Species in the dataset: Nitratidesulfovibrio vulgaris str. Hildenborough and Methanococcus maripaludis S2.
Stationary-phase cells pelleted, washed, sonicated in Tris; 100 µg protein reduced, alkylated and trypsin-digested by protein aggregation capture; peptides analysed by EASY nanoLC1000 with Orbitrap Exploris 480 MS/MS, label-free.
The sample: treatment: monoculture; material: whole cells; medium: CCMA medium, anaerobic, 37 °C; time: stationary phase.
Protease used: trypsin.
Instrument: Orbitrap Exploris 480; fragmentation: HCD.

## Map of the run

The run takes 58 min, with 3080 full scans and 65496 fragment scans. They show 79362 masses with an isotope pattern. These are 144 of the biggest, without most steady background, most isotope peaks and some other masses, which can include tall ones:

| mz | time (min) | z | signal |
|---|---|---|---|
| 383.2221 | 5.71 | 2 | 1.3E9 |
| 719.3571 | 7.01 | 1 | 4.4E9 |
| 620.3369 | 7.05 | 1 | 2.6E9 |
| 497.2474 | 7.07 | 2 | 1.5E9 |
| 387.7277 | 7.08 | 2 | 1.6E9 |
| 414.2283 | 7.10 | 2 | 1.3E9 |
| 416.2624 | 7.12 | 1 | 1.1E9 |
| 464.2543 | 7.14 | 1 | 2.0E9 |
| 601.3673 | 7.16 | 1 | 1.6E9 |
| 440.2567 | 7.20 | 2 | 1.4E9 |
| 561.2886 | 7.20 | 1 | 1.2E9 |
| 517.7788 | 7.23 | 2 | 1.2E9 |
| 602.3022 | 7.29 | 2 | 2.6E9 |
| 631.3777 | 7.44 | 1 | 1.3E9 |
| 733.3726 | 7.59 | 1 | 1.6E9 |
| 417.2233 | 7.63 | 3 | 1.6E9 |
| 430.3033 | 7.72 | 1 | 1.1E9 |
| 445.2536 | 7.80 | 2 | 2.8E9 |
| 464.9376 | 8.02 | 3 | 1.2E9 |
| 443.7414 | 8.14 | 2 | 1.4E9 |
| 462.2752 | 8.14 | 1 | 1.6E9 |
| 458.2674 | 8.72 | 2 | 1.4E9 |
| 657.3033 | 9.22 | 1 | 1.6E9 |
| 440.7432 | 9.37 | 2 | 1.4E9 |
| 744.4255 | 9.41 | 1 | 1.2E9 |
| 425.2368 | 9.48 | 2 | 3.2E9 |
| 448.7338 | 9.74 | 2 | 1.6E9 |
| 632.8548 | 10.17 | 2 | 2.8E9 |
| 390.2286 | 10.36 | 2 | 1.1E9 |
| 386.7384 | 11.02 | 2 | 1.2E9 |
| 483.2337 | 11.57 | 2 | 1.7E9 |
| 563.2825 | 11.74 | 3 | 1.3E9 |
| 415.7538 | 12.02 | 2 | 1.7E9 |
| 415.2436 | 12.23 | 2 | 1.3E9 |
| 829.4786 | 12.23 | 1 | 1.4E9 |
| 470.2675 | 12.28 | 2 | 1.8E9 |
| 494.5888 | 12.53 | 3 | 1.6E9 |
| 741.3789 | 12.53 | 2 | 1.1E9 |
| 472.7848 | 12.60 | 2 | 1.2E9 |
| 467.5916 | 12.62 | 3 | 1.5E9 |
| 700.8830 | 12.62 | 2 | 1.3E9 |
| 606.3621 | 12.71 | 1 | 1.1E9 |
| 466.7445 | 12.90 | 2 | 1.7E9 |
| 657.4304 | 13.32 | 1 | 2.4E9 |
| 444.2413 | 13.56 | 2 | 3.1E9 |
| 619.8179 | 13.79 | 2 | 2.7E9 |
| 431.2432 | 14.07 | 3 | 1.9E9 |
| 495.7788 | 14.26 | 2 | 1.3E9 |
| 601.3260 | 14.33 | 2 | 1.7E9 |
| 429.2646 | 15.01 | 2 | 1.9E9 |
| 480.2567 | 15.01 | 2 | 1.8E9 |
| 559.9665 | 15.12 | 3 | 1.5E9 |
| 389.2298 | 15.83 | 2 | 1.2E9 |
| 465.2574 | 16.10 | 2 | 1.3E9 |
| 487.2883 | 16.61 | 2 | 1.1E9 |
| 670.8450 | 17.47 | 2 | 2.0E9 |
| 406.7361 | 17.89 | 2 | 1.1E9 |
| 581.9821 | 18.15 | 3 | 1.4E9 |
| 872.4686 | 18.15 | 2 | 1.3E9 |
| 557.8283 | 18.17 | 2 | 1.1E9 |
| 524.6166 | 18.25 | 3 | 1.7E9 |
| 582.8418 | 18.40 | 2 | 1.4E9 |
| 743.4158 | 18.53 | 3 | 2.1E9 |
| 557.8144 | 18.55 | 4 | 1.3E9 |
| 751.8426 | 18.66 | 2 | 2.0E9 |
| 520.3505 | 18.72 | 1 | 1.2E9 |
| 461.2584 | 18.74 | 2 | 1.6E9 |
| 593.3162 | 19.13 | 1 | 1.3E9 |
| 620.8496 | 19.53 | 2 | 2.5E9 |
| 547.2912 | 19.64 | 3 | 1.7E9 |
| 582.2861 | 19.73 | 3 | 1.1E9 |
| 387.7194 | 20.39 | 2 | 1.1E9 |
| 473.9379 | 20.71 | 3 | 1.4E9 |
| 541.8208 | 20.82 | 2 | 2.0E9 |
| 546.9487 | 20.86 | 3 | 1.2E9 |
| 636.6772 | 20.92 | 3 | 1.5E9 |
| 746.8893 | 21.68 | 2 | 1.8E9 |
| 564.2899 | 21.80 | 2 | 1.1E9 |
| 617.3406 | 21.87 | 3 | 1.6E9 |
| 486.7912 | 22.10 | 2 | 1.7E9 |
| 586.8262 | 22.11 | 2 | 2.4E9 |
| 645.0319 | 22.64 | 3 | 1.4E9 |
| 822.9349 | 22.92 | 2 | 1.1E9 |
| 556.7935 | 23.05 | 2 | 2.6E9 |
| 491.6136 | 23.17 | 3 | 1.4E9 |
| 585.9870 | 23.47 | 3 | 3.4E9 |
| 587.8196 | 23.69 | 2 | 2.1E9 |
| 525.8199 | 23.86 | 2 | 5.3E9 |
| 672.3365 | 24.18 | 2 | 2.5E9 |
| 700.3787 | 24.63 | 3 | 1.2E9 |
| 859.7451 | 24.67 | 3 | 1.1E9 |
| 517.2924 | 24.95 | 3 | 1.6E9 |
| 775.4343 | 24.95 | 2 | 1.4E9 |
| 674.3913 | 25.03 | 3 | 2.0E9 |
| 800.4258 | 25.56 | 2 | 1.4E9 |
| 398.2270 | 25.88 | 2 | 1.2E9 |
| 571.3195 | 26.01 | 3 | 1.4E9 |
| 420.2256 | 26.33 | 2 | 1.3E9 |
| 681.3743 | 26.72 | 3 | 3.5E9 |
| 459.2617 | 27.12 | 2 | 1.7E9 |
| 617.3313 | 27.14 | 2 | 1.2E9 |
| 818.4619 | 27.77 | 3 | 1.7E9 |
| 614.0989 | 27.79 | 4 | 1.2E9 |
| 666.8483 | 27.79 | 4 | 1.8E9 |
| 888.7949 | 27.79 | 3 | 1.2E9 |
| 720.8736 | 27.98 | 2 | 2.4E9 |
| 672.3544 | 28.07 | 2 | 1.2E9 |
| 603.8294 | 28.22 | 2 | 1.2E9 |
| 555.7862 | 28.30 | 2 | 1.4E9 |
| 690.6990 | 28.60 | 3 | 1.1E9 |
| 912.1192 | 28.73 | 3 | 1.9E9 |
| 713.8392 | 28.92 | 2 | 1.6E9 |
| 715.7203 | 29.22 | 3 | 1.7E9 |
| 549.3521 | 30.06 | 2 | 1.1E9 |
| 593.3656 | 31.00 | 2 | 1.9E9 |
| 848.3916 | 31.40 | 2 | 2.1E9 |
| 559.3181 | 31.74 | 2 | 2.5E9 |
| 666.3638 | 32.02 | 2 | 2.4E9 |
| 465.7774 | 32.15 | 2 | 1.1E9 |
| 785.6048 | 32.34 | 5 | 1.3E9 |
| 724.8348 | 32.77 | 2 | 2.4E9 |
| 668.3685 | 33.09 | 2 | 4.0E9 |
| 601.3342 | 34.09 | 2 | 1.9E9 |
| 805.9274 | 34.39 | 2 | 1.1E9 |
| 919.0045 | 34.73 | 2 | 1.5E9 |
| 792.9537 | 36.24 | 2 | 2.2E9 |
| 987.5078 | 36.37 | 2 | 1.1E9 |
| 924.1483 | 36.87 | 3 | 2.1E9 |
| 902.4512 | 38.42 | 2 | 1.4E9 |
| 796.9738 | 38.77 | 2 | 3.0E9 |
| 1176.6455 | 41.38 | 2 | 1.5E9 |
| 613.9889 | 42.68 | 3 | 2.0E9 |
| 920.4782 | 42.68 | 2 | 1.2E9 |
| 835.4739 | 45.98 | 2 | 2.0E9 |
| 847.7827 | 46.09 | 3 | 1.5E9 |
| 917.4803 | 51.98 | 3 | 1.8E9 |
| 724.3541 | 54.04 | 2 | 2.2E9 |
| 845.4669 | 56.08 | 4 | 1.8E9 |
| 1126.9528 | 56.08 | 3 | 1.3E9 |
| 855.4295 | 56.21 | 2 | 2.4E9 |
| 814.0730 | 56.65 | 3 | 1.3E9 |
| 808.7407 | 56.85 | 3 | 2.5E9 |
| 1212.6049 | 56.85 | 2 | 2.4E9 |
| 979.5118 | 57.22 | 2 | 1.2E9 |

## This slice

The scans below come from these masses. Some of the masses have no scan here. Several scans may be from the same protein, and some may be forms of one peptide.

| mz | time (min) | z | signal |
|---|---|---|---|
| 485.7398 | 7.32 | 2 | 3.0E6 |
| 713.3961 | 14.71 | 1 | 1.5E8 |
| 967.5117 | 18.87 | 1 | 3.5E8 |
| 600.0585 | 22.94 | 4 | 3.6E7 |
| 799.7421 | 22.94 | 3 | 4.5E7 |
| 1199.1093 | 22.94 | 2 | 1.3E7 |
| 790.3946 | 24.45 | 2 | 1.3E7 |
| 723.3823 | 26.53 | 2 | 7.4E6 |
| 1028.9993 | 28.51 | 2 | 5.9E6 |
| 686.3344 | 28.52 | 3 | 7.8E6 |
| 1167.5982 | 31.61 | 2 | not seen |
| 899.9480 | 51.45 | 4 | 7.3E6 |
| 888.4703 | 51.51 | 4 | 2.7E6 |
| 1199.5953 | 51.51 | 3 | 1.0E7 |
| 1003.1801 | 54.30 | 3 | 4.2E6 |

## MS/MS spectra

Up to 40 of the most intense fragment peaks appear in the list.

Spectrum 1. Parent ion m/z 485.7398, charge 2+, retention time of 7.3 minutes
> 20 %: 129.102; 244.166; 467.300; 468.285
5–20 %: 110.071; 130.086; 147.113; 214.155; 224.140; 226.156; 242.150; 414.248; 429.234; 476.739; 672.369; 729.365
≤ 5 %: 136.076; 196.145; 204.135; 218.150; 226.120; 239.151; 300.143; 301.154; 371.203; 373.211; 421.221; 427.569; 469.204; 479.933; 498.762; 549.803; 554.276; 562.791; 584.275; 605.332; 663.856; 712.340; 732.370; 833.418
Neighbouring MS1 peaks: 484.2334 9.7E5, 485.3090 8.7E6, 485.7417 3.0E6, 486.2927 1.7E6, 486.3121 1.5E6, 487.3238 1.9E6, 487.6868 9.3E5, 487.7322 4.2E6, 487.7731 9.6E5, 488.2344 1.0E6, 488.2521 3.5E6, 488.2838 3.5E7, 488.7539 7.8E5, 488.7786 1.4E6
ID: HTLGDHYK
Est. probability: 90%
Protein: 2-hydroxyglutaryl-CoA dehydratase (Component A) related protein (MMP0608, Q6LZL6)
Labelled peaks: [(110.071, "immonium H"), (129.102, "y1-H2O"), (130.086, "y1-NH3"), (136.076, "immonium Y"), (147.113, "y1"), (476.739, "prec-H2O²⁺"), (732.370, "y6"), (833.418, "y7")]

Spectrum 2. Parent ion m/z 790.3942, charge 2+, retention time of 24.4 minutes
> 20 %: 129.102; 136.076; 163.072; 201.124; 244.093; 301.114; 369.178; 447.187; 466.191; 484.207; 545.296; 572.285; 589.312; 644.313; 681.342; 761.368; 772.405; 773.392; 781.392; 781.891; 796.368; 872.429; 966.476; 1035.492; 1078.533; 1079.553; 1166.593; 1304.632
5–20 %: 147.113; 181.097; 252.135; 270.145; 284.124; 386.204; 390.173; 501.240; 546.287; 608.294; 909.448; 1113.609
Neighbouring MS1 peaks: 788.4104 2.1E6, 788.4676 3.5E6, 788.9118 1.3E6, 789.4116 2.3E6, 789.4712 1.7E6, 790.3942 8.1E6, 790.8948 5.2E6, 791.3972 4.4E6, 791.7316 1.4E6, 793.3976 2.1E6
ID: QDGISLGLDSGSTTTK
Est. probability: 99%
Protein: 2-hydroxyglutaryl-CoA dehydratase (Component A) related protein (MMP0608, Q6LZL6)
Labelled peaks: [(129.102, "y1-H2O"), (147.113, "y1"), (201.124, "IS internal"), (244.093, "b2"), (301.114, "b3"), (390.173, "y8-NH3²⁺"), (484.207, "b5-NH3"), (681.342, "y7"), (781.392, "prec-H2O²⁺"), (781.891, "prec-NH3²⁺"), (796.368, "y8"), (909.448, "y9"), (966.476, "y10"), (1079.553, "y11"), (1166.593, "y12")]

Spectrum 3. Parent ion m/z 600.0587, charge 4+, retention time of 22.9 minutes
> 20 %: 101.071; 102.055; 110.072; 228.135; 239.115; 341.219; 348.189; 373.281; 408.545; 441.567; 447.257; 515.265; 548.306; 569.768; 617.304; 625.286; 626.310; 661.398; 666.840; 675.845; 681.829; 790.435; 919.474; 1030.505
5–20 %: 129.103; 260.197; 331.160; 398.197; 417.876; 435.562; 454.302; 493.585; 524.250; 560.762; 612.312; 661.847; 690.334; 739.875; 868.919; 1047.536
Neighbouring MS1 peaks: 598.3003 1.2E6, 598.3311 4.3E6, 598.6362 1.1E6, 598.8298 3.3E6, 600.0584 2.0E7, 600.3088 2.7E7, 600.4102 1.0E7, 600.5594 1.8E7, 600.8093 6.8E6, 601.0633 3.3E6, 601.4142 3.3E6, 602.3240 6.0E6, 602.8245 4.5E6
ID: HTLGDHYKADLVQEELTVNSK
Est. probability: 99%
Protein: 2-hydroxyglutaryl-CoA dehydratase (Component A) related protein (MMP0608, Q6LZL6)
Labelled peaks: [(101.071, "immonium Q"), (102.055, "immonium E"), (110.072, "immonium H"), (129.103, "y1-H2O"), (228.135, "VQ internal"), (239.115, "b2"), (331.160, "b6²⁺"), (341.219, "LVQ internal"), (348.189, "y3"), (417.876, "b11³⁺"), (447.257, "y4"), (493.585, "b13³⁺"), (515.265, "y9-H2O²⁺"), (524.250, "b5"), (548.306, "y5"), (560.762, "b10-H2O²⁺"), (569.768, "b10²⁺"), (617.304, "b16³⁺"), (626.310, "b11²⁺"), (661.398, "y6"), (666.840, "b12-H2O²⁺"), (675.845, "b12²⁺"), (739.875, "b13²⁺"), (790.435, "y7"), (868.919, "b15²⁺"), (919.474, "y8"), (1030.505, "y9-NH3"), (1047.536, "y9")]

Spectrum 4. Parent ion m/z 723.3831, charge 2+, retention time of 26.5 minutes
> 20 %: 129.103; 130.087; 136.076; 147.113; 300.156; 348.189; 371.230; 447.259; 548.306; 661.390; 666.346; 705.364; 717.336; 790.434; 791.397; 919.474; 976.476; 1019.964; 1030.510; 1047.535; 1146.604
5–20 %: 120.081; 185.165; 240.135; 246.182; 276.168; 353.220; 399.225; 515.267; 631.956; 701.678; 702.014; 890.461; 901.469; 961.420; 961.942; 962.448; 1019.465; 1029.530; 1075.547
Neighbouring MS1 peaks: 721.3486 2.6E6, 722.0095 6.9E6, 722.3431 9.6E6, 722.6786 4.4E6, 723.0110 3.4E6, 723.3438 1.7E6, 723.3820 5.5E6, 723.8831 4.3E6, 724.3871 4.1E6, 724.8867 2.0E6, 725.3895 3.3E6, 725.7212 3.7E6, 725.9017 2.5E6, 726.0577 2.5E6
Relative to scan 3, the neutral mass is about 951.45 Da lighter. The peaks in common include scan 3's y3, y4, y5, y6, y7, y8 and y9.
ID: ADLVQEELTVNSK
Est. probability: 99%
Protein: 2-hydroxyglutaryl-CoA dehydratase (Component A) related protein (MMP0608, Q6LZL6)
Labelled peaks: [(129.103, "y1-H2O"), (130.087, "y1-NH3"), (147.113, "y1"), (300.156, "b3"), (348.189, "y3"), (371.230, "a4"), (399.225, "b4"), (447.259, "y4"), (515.267, "y9-H2O²⁺"), (548.306, "y5"), (661.390, "y6"), (790.434, "y7"), (901.469, "y8-H2O"), (919.474, "y8"), (1029.530, "y9-H2O"), (1030.510, "y9-NH3"), (1047.535, "y9"), (1146.604, "y10")]

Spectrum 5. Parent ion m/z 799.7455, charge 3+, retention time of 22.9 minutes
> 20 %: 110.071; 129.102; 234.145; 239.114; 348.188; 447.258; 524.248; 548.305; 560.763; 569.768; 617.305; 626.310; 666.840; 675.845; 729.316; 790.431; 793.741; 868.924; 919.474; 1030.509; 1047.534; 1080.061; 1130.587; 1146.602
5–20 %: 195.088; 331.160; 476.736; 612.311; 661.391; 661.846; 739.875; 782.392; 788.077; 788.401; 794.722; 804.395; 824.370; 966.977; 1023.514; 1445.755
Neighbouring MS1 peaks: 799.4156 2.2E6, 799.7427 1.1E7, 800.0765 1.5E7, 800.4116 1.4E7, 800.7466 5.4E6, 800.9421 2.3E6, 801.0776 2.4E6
Same neutral mass as scan 3, in a different charge state and at about the same time. Shared peaks include that scan's b15²⁺, y3, y4, y5, y6, y7, y8 and y9.
ID: HTLGDHYKADLVQEELTVNSK
Est. probability: 99%
Protein: 2-hydroxyglutaryl-CoA dehydratase (Component A) related protein (MMP0608, Q6LZL6)
Labelled peaks: [(110.071, "immonium H"), (129.102, "y1-H2O"), (234.145, "y2"), (239.114, "b2"), (331.160, "b6²⁺"), (348.188, "y3"), (447.258, "y4"), (476.736, "b8²⁺"), (524.248, "b5"), (548.305, "y5"), (560.763, "b10-H2O²⁺"), (569.768, "b10²⁺"), (617.305, "b11-H2O²⁺"), (626.310, "b11²⁺"), (661.391, "y6"), (666.840, "b12-H2O²⁺"), (675.845, "b12²⁺"), (739.875, "b13²⁺"), (790.431, "y7"), (793.741, "prec-H2O³⁺"), (804.395, "b14²⁺"), (824.370, "b7"), (868.924, "b15²⁺"), (919.474, "y8"), (966.977, "b17-H2O²⁺"), (1030.509, "y9-NH3"), (1047.534, "y9"), (1080.061, "y19²⁺"), (1130.587, "y20²⁺"), (1146.602, "y10"), (1445.755, "y13")]

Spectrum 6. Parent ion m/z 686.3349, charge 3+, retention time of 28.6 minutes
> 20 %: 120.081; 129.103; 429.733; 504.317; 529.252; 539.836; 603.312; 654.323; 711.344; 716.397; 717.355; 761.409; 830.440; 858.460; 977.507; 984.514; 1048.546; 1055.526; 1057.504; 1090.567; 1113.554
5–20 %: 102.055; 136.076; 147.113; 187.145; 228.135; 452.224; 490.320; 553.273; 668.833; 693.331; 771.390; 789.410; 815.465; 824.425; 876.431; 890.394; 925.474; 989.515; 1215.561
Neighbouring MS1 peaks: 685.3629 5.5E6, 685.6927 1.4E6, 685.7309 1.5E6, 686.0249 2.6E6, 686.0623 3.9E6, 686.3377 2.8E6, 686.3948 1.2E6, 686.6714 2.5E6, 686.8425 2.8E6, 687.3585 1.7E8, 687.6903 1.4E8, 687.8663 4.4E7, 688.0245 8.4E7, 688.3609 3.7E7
ID: ESGLKMEDIETIGTTGYGR
Est. probability: 90%
Protein: 2-hydroxyglutaryl-CoA dehydratase (Component A) related protein (MMP0608, Q6LZL6)
Labelled peaks: [(102.055, "a1"), (136.076, "immonium Y"), (452.224, "y4"), (553.273, "y5"), (654.323, "y6"), (693.331, "y7-H2O"), (711.344, "y7"), (824.425, "y8"), (890.394, "b8"), (925.474, "y9"), (1215.561, "b11-H2O")]

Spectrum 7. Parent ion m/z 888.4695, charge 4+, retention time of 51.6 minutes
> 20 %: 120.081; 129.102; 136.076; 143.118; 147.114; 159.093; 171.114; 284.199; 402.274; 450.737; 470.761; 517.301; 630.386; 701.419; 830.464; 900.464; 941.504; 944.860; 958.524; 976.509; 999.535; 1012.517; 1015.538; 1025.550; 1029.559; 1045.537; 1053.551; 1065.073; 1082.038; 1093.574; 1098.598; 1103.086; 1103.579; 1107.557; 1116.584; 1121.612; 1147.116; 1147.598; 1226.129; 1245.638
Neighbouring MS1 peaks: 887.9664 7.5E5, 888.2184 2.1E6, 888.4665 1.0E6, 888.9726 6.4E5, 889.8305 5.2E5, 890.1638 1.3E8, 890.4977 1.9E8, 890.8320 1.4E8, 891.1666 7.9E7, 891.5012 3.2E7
ID: AVIMKNNEVVGTGWVYTKDVVESAQEALDAALK via the M+2 peak
Est. probability: 99%
Protein: 2-hydroxyglutaryl-CoA dehydratase (Component A) related protein (MMP0608, Q6LZL6)
Labelled peaks: [(129.102, "y1-H2O"), (136.076, "immonium Y"), (143.118, "a2"), (147.114, "y1"), (159.093, "immonium W"), (171.114, "b2"), (284.199, "b3"), (402.274, "y4"), (450.737, "b8²⁺"), (470.761, "y9-H2O²⁺"), (517.301, "y5"), (630.386, "y6"), (701.419, "y7"), (830.464, "y8"), (900.464, "b8"), (941.504, "y9-NH3"), (958.524, "y9"), (999.535, "b9"), (1025.550, "y19²⁺"), (1029.559, "y10"), (1045.537, "y29³⁺"), (1053.551, "b19²⁺"), (1098.598, "b10"), (1103.086, "b20²⁺"), (1103.579, "b20²⁺ M+1"), (1116.584, "y11"), (1226.129, "y23²⁺"), (1245.638, "y12")]

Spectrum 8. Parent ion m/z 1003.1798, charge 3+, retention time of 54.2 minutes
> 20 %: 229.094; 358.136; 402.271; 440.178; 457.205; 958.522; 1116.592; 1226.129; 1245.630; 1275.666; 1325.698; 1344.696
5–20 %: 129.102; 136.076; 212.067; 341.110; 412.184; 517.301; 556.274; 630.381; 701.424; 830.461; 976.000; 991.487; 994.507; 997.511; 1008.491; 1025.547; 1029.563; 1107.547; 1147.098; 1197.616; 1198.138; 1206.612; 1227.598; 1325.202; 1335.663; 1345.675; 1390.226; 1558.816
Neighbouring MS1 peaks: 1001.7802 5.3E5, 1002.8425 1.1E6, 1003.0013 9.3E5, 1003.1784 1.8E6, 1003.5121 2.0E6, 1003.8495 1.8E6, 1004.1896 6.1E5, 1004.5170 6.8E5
ID: NNEVVGTGWVYTKDVVESAQEALDAALK via the M+1 peak
Est. probability: 99%
Protein: 2-hydroxyglutaryl-CoA dehydratase (Component A) related protein (MMP0608, Q6LZL6)
Labelled peaks: [(129.102, "y1-H2O"), (136.076, "immonium Y"), (212.067, "b2-NH3"), (229.094, "b2"), (341.110, "b3-NH3"), (358.136, "b3"), (402.271, "y4"), (440.178, "b4-NH3"), (457.205, "b4"), (517.301, "y5"), (556.274, "b5"), (630.381, "y6"), (701.424, "y7"), (830.461, "y8"), (958.522, "y9"), (976.000, "y18²⁺"), (1025.547, "y19²⁺"), (1029.563, "y10"), (1116.592, "y11"), (1147.098, "y21²⁺"), (1197.616, "y22²⁺"), (1226.129, "y23²⁺"), (1227.598, "y12-H2O"), (1245.630, "y12"), (1275.666, "y24²⁺"), (1325.202, "y25²⁺"), (1325.698, "y25²⁺ M+1"), (1344.696, "y13"), (1558.816, "y15")]

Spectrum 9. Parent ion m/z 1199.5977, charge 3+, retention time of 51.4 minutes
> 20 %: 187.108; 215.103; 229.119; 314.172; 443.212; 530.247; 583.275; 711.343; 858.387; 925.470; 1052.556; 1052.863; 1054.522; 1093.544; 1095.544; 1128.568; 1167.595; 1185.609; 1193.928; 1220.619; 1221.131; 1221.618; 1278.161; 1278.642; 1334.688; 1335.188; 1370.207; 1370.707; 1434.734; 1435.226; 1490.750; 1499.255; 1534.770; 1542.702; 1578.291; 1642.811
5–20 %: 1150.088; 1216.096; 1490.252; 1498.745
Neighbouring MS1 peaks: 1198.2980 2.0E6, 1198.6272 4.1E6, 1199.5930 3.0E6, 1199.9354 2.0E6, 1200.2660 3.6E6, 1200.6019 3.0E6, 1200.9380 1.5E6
ID: DVVESAQEALDAALKESGLKMEDIETIGTTGYGR
Est. probability: 90%
Protein: 2-hydroxyglutaryl-CoA dehydratase (Component A) related protein (MMP0608, Q6LZL6)
Labelled peaks: [(187.108, "a2"), (215.103, "b2"), (229.119, "VE internal"), (314.172, "b3"), (443.212, "b4"), (530.247, "b5"), (583.275, "b6-H2O"), (711.343, "y7"), (858.387, "b8"), (925.470, "y9"), (1054.522, "y10"), (1093.544, "b21²⁺"), (1167.595, "y11"), (1193.928, "prec-NH3³⁺"), (1220.619, "y23²⁺"), (1278.161, "y24²⁺"), (1334.688, "y25²⁺"), (1335.188, "y25²⁺ M+1"), (1370.207, "y26²⁺"), (1370.707, "y26²⁺ M+1"), (1434.734, "y27²⁺"), (1435.226, "b27-NH3²⁺"), (1490.252, "y28-NH3²⁺"), (1490.750, "y28-NH3²⁺ M+1"), (1498.745, "y28²⁺"), (1499.255, "y28²⁺ M+1"), (1542.702, "y14")]

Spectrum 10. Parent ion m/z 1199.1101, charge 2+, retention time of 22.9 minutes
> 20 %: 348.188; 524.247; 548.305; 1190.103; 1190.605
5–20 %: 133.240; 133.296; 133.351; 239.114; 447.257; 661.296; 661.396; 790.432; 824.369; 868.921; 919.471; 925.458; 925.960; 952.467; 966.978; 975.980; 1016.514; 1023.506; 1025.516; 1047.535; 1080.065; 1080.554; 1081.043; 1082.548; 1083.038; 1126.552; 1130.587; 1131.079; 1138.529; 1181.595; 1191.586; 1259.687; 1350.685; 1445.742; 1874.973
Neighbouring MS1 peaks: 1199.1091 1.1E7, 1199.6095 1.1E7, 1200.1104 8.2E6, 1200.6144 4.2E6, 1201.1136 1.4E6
The same neutral mass as scan 3, at another charge and at about the same time. Recurring here: scan 3's b15²⁺, y3, y4, y5, y6, y7, y8 and y9.
ID: HTLGDHYKADLVQEELTVNSK
Est. probability: 99%
Protein: 2-hydroxyglutaryl-CoA dehydratase (Component A) related protein (MMP0608, Q6LZL6)
Labelled peaks: [(239.114, "b2"), (348.188, "y3"), (447.257, "y4"), (524.247, "b5"), (548.305, "y5"), (661.396, "y6"), (790.432, "y7"), (824.369, "b7"), (868.921, "b15²⁺"), (919.471, "y8"), (925.458, "b16²⁺"), (925.960, "b16²⁺ M+1"), (952.467, "b8"), (966.978, "b17-H2O²⁺"), (975.980, "b17²⁺"), (1016.514, "b18-H2O²⁺"), (1023.506, "b9"), (1025.516, "b18²⁺"), (1047.535, "y9"), (1082.548, "b19²⁺"), (1130.587, "y20²⁺"), (1131.079, "y20²⁺ M+1"), (1138.529, "b10"), (1190.103, "prec-H2O²⁺"), (1190.605, "prec-NH3²⁺"), (1259.687, "y11"), (1350.685, "b12"), (1445.742, "y13")]

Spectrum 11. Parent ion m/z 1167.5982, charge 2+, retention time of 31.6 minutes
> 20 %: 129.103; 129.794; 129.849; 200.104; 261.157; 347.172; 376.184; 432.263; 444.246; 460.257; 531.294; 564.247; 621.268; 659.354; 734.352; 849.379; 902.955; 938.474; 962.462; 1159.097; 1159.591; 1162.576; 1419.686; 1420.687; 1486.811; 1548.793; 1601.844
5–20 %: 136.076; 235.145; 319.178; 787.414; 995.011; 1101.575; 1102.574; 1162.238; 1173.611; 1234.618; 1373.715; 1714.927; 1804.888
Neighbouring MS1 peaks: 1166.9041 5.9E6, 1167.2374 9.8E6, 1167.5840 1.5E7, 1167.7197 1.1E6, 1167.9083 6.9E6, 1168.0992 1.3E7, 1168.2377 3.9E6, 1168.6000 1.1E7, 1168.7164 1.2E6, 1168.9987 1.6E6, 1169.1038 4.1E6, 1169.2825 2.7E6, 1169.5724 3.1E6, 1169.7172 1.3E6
ID: GAAFLAGAQKGEATVIDIGGMDNK
Est. probability: 99%
Protein: 2-hydroxyglutaryl-CoA dehydratase (Component A) related protein (MMP0608, Q6LZL6)
Labelled peaks: [(129.103, "y1-H2O"), (200.104, "b3"), (261.157, "y2"), (319.178, "a4"), (347.172, "b4"), (376.184, "y3"), (432.263, "a5"), (460.257, "b5"), (531.294, "b6"), (564.247, "y5"), (621.268, "y6"), (659.354, "b8"), (734.352, "y7"), (787.414, "b9"), (849.379, "y8"), (962.462, "y9"), (1101.575, "b12"), (1102.574, "b12 M+1"), (1162.576, "y11"), (1419.686, "y14"), (1420.687, "y14 M+1")]

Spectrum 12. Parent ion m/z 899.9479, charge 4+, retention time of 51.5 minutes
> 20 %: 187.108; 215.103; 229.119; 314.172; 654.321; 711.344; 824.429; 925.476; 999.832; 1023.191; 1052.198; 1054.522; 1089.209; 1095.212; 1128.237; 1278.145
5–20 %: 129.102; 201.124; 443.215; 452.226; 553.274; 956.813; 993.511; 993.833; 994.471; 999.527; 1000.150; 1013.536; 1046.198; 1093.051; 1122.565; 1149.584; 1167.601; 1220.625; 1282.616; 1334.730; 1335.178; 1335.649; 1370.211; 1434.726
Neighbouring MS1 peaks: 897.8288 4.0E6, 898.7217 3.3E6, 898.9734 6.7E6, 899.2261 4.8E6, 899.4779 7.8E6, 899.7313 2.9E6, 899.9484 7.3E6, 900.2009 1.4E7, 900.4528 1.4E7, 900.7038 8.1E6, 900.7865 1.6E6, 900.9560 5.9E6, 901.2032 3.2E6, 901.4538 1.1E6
Same neutral mass as scan 9, in a different charge state and at about the same time. Shared peaks include that scan's y7, y9, y10, y11, y23²⁺, y24²⁺, y26²⁺ and y27²⁺.
ID: DVVESAQEALDAALKESGLKMEDIETIGTTGYGR
Est. probability: 99%
Protein: 2-hydroxyglutaryl-CoA dehydratase (Component A) related protein (MMP0608, Q6LZL6)
Labelled peaks: [(187.108, "a2"), (201.124, "VE-CO internal"), (215.103, "b2"), (229.119, "VE internal"), (314.172, "b3"), (443.215, "b4"), (452.226, "y4"), (553.274, "y5"), (654.321, "y6"), (711.344, "y7"), (824.429, "y8"), (925.476, "y9"), (956.813, "y27³⁺"), (1023.191, "y29³⁺"), (1052.198, "y30³⁺"), (1054.522, "y10"), (1093.051, "y20²⁺"), (1095.212, "y31³⁺"), (1122.565, "b32³⁺"), (1128.237, "y32³⁺"), (1149.584, "y21²⁺"), (1167.601, "y11"), (1220.625, "y23²⁺"), (1278.145, "y24²⁺"), (1282.616, "y12"), (1370.211, "y26²⁺"), (1434.726, "y27²⁺")]

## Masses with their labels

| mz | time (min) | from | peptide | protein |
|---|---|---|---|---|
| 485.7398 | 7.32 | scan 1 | HTLGDHYK | 2-hydroxyglutaryl-CoA dehydratase (Component A) related protein (Q6LZL6) |
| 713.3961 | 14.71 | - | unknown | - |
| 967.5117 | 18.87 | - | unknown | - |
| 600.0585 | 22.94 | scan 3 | HTLGDHYKADLVQEELTVNSK | 2-hydroxyglutaryl-CoA dehydratase (Component A) related protein (Q6LZL6) |
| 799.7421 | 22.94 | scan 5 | HTLGDHYKADLVQEELTVNSK | 2-hydroxyglutaryl-CoA dehydratase (Component A) related protein (Q6LZL6) |
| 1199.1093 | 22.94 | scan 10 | HTLGDHYKADLVQEELTVNSK | 2-hydroxyglutaryl-CoA dehydratase (Component A) related protein (Q6LZL6) |
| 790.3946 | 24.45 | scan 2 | QDGISLGLDSGSTTTK | 2-hydroxyglutaryl-CoA dehydratase (Component A) related protein (Q6LZL6) |
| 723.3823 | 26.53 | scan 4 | ADLVQEELTVNSK | 2-hydroxyglutaryl-CoA dehydratase (Component A) related protein (Q6LZL6) |
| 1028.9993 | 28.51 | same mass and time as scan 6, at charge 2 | ESGLKMEDIETIGTTGYGR | 2-hydroxyglutaryl-CoA dehydratase (Component A) related protein (Q6LZL6) |
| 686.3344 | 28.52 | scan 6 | ESGLKMEDIETIGTTGYGR | 2-hydroxyglutaryl-CoA dehydratase (Component A) related protein (Q6LZL6) |
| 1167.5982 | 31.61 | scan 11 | GAAFLAGAQKGEATVIDIGGMDNK | 2-hydroxyglutaryl-CoA dehydratase (Component A) related protein (Q6LZL6) |
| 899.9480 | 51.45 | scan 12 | DVVESAQEALDAALKESGLKMEDIETIGTTGYGR | 2-hydroxyglutaryl-CoA dehydratase (Component A) related protein (Q6LZL6) |
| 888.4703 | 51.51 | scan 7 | AVIMKNNEVVGTGWVYTKDVVESAQEALDAALK via the M+2 peak | 2-hydroxyglutaryl-CoA dehydratase (Component A) related protein (Q6LZL6) |
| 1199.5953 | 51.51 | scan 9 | DVVESAQEALDAALKESGLKMEDIETIGTTGYGR | 2-hydroxyglutaryl-CoA dehydratase (Component A) related protein (Q6LZL6) |
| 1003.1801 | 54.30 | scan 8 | NNEVVGTGWVYTKDVVESAQEALDAALK via the M+1 peak | 2-hydroxyglutaryl-CoA dehydratase (Component A) related protein (Q6LZL6) |

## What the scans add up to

- Scans 1, 2, 3, 4, 5, 6, 7, 8, 9, 10, 11 and 12: 9 peptides of 2-hydroxyglutaryl-CoA dehydratase (Component A) related protein (MMP0608, Q6LZL6). These scans cover residues 144-256 of its 411 residues.